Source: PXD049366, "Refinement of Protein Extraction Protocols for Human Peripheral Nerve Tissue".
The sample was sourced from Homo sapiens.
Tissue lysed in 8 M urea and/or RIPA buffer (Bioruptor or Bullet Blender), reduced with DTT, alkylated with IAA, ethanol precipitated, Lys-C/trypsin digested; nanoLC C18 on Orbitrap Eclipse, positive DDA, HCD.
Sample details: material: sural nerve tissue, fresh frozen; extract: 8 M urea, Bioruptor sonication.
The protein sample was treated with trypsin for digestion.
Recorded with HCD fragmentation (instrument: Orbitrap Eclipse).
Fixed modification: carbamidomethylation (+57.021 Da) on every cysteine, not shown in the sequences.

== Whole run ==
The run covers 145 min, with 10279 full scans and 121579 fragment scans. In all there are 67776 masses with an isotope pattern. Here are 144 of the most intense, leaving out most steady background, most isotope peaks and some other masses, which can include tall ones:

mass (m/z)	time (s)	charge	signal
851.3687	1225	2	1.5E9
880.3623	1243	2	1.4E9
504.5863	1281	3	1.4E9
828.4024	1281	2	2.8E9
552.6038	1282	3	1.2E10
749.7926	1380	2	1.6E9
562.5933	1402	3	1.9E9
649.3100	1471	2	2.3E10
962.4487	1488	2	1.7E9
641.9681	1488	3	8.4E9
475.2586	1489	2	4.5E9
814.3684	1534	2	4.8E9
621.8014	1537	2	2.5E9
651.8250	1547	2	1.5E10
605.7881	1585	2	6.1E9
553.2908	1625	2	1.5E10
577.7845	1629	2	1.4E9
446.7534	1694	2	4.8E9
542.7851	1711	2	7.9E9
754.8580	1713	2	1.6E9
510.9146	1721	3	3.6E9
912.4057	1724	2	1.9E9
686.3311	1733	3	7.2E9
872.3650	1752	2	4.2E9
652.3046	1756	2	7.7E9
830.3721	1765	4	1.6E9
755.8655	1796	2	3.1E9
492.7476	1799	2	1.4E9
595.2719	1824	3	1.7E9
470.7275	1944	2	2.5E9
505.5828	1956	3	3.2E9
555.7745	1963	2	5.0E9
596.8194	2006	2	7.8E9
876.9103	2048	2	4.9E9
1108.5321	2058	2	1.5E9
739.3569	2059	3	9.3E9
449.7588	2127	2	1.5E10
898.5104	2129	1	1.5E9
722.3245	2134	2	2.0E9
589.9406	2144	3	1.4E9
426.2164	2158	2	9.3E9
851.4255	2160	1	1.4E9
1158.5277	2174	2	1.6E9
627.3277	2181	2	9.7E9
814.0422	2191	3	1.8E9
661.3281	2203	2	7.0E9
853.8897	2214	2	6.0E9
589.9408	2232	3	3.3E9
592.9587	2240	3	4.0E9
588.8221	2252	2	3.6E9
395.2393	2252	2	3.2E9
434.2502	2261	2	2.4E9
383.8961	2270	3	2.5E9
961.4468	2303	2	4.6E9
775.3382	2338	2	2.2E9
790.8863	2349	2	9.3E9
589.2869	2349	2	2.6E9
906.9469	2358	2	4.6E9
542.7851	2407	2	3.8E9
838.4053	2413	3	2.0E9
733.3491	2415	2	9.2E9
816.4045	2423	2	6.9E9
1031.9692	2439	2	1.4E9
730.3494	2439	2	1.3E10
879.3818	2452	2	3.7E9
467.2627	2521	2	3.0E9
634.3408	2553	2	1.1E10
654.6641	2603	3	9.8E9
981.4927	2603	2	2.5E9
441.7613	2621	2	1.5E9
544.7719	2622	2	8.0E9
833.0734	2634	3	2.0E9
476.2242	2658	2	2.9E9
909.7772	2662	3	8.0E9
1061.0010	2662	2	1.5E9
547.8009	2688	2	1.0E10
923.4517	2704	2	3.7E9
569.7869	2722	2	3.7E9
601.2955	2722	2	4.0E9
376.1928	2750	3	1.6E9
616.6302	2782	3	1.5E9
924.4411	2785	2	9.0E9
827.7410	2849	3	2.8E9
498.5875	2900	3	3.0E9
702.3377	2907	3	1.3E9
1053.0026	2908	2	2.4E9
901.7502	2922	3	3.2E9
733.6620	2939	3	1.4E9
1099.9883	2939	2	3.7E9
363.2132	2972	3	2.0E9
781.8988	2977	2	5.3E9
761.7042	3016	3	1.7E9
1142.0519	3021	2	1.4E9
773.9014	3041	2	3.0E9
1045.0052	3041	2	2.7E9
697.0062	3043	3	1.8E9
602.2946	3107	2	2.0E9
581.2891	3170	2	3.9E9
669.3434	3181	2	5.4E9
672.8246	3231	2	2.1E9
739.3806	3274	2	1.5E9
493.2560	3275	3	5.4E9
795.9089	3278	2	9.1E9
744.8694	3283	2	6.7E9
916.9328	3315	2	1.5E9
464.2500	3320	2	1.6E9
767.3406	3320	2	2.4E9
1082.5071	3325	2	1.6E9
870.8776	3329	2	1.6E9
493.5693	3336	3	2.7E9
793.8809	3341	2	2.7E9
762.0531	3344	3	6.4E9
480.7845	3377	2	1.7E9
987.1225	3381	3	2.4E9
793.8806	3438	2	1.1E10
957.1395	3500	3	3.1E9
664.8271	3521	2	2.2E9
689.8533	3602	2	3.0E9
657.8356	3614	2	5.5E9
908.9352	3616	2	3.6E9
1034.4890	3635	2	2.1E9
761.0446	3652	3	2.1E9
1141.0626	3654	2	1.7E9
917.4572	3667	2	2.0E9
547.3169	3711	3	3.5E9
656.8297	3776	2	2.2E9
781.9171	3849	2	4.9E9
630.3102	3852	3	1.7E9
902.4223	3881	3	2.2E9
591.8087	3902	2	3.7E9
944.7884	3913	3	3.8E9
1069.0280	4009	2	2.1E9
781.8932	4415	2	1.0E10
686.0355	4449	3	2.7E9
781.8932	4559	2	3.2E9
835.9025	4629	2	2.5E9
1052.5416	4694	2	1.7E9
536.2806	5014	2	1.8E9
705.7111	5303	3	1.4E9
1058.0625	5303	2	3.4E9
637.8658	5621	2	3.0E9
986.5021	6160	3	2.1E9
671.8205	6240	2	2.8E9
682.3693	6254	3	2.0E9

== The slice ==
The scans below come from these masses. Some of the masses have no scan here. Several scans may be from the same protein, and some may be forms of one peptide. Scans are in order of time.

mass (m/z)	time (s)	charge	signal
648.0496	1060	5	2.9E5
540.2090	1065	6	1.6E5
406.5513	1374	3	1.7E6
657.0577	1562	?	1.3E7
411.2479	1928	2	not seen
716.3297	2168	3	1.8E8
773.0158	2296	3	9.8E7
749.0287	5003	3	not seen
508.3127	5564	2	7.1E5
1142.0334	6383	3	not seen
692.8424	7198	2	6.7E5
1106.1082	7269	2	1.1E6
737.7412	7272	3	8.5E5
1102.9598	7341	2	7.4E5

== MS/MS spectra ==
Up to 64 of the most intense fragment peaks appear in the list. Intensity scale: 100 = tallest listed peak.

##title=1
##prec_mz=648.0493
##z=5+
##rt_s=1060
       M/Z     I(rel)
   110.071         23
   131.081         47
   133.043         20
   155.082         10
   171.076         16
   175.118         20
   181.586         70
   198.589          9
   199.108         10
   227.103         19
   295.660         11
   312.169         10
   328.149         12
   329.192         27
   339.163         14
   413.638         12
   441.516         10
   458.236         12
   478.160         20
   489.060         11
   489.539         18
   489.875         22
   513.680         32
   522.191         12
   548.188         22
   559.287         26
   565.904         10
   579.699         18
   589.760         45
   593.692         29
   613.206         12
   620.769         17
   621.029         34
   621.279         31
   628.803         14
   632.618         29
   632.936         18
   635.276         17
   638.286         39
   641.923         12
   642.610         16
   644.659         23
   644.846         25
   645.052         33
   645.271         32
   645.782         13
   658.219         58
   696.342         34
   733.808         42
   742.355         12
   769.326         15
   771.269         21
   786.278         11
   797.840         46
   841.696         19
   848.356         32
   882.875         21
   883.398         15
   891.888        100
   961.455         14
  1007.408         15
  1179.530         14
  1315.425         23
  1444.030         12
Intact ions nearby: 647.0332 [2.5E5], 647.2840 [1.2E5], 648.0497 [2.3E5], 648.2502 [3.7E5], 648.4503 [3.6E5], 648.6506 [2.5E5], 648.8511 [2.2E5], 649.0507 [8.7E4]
Putative IDs:
#1 CSCHGHSEACEPETGACQGCQHHTEGPR (very strong)
Protein: Basement membrane-specific heparan sulfate proteoglycan core protein (HSPG2, P98160)
Ion assignments:
b11(2+)	658.219
y14(2+)	797.840
y10(2+)	589.760
y12(2+)	733.808
y6	696.342
y15(2+)	848.356
y11-NH3(2+)	645.271
b9(2+)	513.680
b10(2+)	593.692
y3	329.192
y5	559.287
H immonium	110.071
b11	1315.425
y12(3+) 13C	489.875
b14(3+)	548.188
b13(2+)	771.269
b8(2+)	478.160
a1	133.043
y1	175.118
internal EP	227.103
y12(3+)	489.539
y13(2+)	769.326
y8	961.455
b7(2+)	413.638
y4	458.236
internal PET	328.149
y15(3+)	565.904
internal GP	155.082
y3-NH3	312.169
internal EP-CO	199.108

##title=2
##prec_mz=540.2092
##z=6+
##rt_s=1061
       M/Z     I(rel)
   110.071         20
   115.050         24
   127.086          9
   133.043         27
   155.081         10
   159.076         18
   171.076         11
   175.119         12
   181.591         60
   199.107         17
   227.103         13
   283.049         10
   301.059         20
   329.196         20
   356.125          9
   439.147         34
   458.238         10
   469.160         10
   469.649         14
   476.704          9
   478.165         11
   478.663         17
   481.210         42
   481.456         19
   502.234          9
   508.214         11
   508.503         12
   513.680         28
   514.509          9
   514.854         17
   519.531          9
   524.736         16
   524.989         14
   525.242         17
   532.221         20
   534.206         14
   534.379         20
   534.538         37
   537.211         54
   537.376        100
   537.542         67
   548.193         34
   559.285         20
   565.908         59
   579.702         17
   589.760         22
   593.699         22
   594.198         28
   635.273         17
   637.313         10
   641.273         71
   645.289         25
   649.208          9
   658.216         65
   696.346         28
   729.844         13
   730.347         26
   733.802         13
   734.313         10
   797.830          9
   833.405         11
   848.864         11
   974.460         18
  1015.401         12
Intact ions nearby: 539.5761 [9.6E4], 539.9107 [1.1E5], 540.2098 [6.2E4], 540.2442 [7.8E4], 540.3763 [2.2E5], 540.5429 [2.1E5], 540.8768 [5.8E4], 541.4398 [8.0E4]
Same neutral mass as scan 1, at another charge and at about the same time. Recurring here: scan 1's y3, y4, y5, y6, y10(2+), y12(2+), y14(2+) and y15(3+).
Putative IDs:
#1 CSCHGHSEACEPETGACQGCQHHTEGPR (very strong)
Protein: Basement membrane-specific heparan sulfate proteoglycan core protein (HSPG2, P98160)
Ion assignments:
precursor-NH3(6+)	537.376
y17(3+)	641.273
precursor-NH3(6+) 13C	537.542
b11(2+)	658.216
y15(3+)	565.908
precursor-H2O(6+)	537.211
b14(3+)	548.193
b11(3+)	439.147
b9(2+)	513.680
y6	696.346
b10(2+) 13C	594.198
a1	133.043
y11-NH3(2+)	645.289
b10(2+)	593.699
y10(2+)	589.760
y3	329.196
H immonium	110.071
y5	559.285
y14(3+)	532.221
internal TG	159.076
internal EP-CO	199.107
y12(2+)	733.802
internal EP	227.103
y1	175.119
b8(2+)	478.165
y7	833.405
internal GP	155.081
b8-H2O(2+)	469.160
y4	458.238
b11-H2O(2+)	649.208
internal GP-CO	127.086
b13(3+)	514.509
y14(2+)	797.830

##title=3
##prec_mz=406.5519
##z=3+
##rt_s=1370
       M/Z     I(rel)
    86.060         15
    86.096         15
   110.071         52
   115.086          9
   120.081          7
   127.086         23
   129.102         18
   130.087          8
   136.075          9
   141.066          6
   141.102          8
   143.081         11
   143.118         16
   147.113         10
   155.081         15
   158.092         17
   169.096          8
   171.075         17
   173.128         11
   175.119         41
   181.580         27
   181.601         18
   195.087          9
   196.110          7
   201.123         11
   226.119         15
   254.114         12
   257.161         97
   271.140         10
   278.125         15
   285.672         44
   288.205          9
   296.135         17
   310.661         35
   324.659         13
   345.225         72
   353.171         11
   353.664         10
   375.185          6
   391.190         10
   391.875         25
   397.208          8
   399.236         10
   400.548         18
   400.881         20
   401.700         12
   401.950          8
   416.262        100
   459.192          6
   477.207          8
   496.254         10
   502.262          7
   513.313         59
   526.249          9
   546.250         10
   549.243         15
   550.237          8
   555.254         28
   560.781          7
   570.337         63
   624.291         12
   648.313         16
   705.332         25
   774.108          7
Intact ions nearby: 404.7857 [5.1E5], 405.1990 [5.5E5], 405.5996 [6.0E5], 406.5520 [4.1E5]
Putative IDs:
#1 LYWQGGPALGR (strong)
Protein: CD70 antigen (CD70, P32970)
Ion assignments:
y4	416.262
y5(2+)	257.161
y3	345.225
y6	570.337
y5	513.313
y6(2+)	285.672
y1	175.119
b6	705.332
internal GP-CO	127.086
precursor-NH3(3+)	400.881
precursor-H2O(3+)	400.548
y1-NH3	158.092
b5	648.313
internal GPA	226.119
L/I immonium	86.096
internal GP	155.081
y4-NH3	399.236
Y immonium	136.075
internal PA-CO	141.102
internal PA	169.096

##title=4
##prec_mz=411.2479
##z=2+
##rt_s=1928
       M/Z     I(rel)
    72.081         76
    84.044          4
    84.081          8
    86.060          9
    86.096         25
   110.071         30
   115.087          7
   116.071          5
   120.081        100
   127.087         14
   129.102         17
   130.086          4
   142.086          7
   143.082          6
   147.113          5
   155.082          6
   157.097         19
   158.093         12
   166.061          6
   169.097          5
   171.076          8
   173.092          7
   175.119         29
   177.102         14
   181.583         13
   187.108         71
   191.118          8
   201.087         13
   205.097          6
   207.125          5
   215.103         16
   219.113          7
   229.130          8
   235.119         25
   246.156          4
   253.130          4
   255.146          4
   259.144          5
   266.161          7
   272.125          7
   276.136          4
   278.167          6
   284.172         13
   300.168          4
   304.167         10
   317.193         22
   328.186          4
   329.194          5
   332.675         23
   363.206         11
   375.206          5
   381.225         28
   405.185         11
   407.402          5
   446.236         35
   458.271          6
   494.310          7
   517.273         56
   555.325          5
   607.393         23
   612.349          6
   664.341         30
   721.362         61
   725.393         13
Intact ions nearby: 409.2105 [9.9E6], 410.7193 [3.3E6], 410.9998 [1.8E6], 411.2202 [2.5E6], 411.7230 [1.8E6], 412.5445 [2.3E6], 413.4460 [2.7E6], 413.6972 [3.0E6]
Putative IDs:
#1 DVLLPHK (moderate)
Protein: Target of Nesh-SH3 (ABI3BP, Q7Z7G0), if the peptide is right
Ion assignments:
V immonium	72.081
a2	187.108
H immonium	110.071
y3	381.225
L/I immonium	86.096
y5	607.393
y1-H2O	129.102
b2	215.103
y2	284.172
K-NH3 immonium	84.081
y4	494.310
y2-H2O	266.161
b6-H2O(2+)	329.194
y1	147.113
b3	328.186
y1-NH3	130.086

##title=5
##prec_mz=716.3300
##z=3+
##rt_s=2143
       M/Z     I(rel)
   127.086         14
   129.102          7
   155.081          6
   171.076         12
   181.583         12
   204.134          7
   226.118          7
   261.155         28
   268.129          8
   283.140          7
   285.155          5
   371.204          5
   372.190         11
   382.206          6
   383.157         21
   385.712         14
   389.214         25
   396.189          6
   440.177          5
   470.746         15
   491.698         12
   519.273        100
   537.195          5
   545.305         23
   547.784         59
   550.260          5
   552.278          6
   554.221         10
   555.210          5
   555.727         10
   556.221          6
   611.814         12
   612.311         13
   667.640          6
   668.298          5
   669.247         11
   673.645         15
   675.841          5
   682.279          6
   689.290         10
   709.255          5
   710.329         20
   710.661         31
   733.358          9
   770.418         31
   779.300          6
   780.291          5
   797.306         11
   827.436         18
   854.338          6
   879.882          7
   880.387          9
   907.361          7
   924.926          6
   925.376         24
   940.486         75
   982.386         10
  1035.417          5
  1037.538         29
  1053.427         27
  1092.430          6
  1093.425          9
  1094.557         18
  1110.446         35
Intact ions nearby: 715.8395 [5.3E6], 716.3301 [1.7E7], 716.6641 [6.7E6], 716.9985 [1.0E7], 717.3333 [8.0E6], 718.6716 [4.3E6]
Putative IDs:
#1 AFRCETCGASFVRDDSLR (weak)
Protein: Zinc finger protein 64 (ZFP64, Q9NTW7), if the peptide is right
Ion assignments:
y9(2+)	547.784
precursor-NH3(3+)	710.661
b9	1053.427
b7	925.376
precursor-H2O(3+)	710.329
y9	1094.557
y11(2+) 13C	612.311
b8(2+)	491.698
y11(2+)	611.814
y6-H2O(2+)	372.190
b8	982.386
b4(2+)	268.129
b7-H2O	907.361
internal VRD	371.204
b9-H2O	1035.417

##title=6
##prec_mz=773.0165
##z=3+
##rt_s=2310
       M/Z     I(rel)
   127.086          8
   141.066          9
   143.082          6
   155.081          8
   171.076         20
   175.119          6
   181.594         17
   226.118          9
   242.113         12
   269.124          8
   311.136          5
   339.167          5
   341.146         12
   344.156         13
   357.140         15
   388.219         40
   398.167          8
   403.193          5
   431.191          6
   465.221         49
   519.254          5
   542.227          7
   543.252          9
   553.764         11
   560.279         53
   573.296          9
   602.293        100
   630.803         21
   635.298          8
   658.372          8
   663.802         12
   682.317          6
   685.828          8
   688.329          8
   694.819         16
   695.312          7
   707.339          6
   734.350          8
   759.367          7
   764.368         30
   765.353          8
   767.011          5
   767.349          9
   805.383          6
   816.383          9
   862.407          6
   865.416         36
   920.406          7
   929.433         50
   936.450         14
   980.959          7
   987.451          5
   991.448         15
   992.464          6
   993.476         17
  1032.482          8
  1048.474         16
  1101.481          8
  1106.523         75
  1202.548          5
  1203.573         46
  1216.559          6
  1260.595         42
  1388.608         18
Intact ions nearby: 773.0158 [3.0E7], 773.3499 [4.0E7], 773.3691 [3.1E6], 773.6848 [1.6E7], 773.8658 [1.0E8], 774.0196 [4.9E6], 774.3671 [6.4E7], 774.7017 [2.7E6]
Putative IDs: no reliable match

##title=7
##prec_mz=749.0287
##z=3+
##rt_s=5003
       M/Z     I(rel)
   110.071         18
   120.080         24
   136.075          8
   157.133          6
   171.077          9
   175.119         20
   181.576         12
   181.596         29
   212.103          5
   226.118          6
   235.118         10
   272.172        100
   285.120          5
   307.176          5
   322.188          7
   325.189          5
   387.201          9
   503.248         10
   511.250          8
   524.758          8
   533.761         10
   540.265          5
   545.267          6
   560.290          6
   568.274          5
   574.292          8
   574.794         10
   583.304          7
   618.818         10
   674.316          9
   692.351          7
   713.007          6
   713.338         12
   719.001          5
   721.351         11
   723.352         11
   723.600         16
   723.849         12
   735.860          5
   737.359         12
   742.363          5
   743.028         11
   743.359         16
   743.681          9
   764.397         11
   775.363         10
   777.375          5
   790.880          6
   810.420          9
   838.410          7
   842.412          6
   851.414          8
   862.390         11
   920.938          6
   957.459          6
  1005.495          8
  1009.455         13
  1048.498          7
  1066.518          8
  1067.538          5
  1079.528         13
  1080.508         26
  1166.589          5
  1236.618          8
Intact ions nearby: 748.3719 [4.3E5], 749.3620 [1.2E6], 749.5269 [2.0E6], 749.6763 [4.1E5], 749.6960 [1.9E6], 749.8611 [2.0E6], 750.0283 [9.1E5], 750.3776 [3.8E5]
Putative IDs:
#1 NPLGEGPVSNTVAFSTESADPR (very strong)
Protein: Target of Nesh-SH3 (ABI3BP, Q7Z7G0)
Ion assignments:
y2	272.172
y10	1080.508
F immonium	120.080
y1	175.119
precursor-NH3(3+)	743.359
y9	1009.455
precursor-H2O(3+)	743.028
y8	862.390
b8	764.397
y7	775.363
y3	387.201
y6	674.316
b13	1236.618
b5	511.250
b9	851.414
b11	1066.518
b11-H2O	1048.498
y5	545.267
y15(2+)	790.880
b3	325.189
b2	212.103
b6	568.274
b3-H2O	307.176

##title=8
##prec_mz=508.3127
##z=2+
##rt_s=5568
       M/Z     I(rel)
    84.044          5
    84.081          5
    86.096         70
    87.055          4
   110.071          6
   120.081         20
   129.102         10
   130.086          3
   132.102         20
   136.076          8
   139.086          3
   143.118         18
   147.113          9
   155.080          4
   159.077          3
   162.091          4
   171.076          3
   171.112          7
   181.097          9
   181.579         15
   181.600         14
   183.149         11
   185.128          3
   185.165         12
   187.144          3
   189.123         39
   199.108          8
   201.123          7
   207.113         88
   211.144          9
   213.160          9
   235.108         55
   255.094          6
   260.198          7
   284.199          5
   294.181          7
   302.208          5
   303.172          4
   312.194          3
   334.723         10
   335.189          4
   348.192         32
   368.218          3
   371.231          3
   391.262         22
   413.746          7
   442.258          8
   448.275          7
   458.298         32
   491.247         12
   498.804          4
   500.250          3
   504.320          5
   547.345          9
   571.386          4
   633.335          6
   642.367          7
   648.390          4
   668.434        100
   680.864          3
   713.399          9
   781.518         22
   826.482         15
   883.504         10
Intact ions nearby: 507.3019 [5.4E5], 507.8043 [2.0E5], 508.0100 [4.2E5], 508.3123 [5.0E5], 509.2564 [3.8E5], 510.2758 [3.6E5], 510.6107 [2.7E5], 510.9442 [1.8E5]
Putative IDs:
#1 SFLPLPTIK (very strong)
Protein: Basement membrane-specific heparan sulfate proteoglycan core protein (HSPG2, P98160)
Ion assignments:
y6	668.434
a2	207.113
L/I immonium	86.096
b2	235.108
b3	348.192
y4	458.298
y7(2+)	391.262
y7	781.518
F immonium	120.081
internal LP-CO	183.149
y1-H2O	129.102
y6(2+)	334.723
internal LP	211.144
internal PT-H2O	181.097
y1	147.113
internal PT	199.108
internal PT-CO	171.112
internal LPT-H2O	294.181
y2	260.198
K-NH3 immonium	84.081
y5	571.386
internal LPT	312.194
y1-NH3	130.086

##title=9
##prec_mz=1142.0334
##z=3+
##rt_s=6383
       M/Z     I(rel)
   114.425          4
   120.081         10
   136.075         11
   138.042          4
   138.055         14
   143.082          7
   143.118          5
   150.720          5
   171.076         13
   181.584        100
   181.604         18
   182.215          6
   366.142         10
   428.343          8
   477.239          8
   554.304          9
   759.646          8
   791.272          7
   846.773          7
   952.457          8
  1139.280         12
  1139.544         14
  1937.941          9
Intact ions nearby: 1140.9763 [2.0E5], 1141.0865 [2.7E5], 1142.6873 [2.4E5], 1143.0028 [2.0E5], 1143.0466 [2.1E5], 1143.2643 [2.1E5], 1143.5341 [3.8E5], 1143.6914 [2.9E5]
Putative IDs: no reliable match

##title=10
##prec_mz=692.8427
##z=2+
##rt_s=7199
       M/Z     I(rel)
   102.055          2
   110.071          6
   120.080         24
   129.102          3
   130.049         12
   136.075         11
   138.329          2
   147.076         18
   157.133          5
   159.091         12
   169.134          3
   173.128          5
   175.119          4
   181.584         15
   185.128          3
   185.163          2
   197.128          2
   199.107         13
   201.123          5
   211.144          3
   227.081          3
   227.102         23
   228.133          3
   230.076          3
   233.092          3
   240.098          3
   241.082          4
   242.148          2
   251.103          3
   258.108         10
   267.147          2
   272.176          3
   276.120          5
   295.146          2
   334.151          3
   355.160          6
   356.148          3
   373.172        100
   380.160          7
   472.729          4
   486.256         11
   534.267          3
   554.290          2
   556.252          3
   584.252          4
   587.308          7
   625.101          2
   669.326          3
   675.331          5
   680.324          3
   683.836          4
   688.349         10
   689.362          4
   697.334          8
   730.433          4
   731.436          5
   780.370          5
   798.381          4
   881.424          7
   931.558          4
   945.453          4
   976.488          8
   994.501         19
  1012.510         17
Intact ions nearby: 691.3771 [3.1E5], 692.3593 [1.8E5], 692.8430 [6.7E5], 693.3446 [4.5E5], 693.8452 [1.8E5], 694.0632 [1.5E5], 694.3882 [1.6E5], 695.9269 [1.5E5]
Putative IDs:
#1 YSFWLTTIPEQ (very strong)
Protein: Collagen alpha-2(IV) chain (COL4A2, P08572)
Ion assignments:
y3	373.172
F immonium	120.080
internal PE	227.102
b8-H2O	994.501
y1	147.076
b8	1012.510
internal PE-CO	199.107
y1-NH3	130.049
W immonium	159.091
Y immonium	136.075
y4	486.256
y6	688.349
y2-H2O	258.108
b5	697.334
b3-H2O	380.160
b7-H2O	881.424
y5	587.308
y3-H2O	355.160
b6-H2O	780.370
y2	276.120
precursor-H2O(2+)	683.836
b4	584.252
b6	798.381
b2-H2O	233.092
a4	556.252
internal SFWL	534.267
b2	251.103
y3-NH3	356.148
internal IP	211.144
E immonium	102.055

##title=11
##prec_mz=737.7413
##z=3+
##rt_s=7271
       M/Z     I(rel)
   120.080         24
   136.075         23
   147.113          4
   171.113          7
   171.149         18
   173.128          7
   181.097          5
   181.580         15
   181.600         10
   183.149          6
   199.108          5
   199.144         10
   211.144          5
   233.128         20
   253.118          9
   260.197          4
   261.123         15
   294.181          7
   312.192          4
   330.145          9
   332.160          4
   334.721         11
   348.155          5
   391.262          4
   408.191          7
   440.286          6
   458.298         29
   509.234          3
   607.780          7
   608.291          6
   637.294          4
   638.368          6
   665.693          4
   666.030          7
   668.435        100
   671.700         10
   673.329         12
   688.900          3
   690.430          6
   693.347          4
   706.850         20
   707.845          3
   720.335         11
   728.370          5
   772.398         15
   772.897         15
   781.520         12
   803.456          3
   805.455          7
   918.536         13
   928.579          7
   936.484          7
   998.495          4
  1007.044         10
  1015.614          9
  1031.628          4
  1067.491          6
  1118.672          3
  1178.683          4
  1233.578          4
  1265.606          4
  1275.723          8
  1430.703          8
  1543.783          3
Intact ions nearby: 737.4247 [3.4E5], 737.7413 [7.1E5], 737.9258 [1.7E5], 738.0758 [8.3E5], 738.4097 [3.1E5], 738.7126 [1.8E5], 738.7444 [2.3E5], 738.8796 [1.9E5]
Against scan 8, the neutral mass is about 1195.59 Da heavier. The peaks in common include that scan's y1, y2, y4, y6, y6(2+), y7 and y7(2+). Moved by the same mass: that scan's b2 to 1430.703 (b12 here), b3 to 1543.783 (b13 here).
Putative IDs:
#1 VVPYFTQTPYSFLPLPTIK (very strong)
Protein: Basement membrane-specific heparan sulfate proteoglycan core protein (HSPG2, P98160)
Ion assignments:
y6	668.435
y4	458.298
F immonium	120.080
Y immonium	136.075
internal PY-CO	233.128
a2	171.149
internal PY	261.123
y7	781.520
y6(2+)	334.721
y17(2+)	1007.044
b2	199.144
y17(3+)	671.700
internal PYS-H2O	330.145
y9	1015.614
b12	1430.703
y11	1275.723
internal PYF	408.191
y8	928.579
internal LPT-H2O	294.181
b8	936.484
internal TP-CO	171.113
internal LP-CO	183.149
y11(2+)	638.368
y4-H2O	440.286
internal LP	211.144
internal PYS	348.155
internal TP-H2O	181.097
internal TP	199.108
internal LPT	312.192
y7(2+)	391.262
b11-H2O	1265.606
y10	1178.683
internal PYFTQ	637.294
y1	147.113
y2	260.197
b13	1543.783
y12(2+)	688.900
y14(2+)	803.456

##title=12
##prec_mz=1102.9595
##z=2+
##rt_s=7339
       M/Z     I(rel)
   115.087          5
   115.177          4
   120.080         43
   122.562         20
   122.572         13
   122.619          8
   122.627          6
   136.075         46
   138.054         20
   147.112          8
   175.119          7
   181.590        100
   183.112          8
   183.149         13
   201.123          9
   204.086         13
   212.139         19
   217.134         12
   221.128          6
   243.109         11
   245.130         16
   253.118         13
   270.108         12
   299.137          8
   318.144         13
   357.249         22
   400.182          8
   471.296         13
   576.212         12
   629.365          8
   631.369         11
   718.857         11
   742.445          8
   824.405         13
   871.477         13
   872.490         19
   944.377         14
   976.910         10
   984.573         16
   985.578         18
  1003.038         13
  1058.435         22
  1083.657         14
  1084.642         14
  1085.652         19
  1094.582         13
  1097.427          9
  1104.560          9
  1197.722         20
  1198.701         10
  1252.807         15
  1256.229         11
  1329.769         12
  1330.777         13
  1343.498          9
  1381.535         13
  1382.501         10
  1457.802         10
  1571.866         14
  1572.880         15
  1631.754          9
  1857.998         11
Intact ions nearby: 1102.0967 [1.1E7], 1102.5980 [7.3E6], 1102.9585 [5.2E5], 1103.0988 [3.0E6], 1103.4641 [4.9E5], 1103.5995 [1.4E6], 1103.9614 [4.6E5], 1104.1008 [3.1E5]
Putative IDs:
#1 FSTMPFLYCNPGDVCYYA (strong)
Protein: Collagen alpha-2(IV) chain (COL4A2, P08572)
Ion assignments:
Y immonium	136.075
F immonium	120.080
y9	1058.435
y8	944.377
y11	1381.535
b7	824.405
b3-H2O	318.144
y2	253.118
y4	576.212
internal PGD	270.108

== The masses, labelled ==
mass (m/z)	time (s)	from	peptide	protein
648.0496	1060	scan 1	CSCHGHSEACEPETGACQGCQHHTEGPR	HSPG2
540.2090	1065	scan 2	CSCHGHSEACEPETGACQGCQHHTEGPR	HSPG2
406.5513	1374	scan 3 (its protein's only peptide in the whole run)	LYWQGGPALGR	CD70 (rests on one peptide)
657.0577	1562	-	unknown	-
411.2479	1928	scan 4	DVLLPHK (uncertain)	ABI3BP, if the peptide is right
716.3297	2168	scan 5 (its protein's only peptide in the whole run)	AFRCETCGASFVRDDSLR (uncertain)	ZFP64, if the peptide is right (rests on one peptide)
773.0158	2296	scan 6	unknown	-
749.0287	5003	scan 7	NPLGEGPVSNTVAFSTESADPR	ABI3BP
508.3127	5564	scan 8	SFLPLPTIK	HSPG2
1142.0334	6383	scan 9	unknown	-
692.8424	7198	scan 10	YSFWLTTIPEQ	COL4A2
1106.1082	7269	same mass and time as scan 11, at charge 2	VVPYFTQTPYSFLPLPTIK	HSPG2
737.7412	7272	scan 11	VVPYFTQTPYSFLPLPTIK	HSPG2
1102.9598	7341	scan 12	FSTMPFLYCNPGDVCYYA	COL4A2

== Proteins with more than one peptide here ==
- Scans 1, 2, 8 and 11: 3 peptides of Basement membrane-specific heparan sulfate proteoglycan core protein (HSPG2, P98160). These scans cover residues 1159-1186 and 3662-3680 of its 4391 residues.
- Scans 10 and 12: 2 peptides of Collagen alpha-2(IV) chain (COL4A2, P08572). These scans cover residues 1541-1558 and 1672-1682 of its 1712 residues.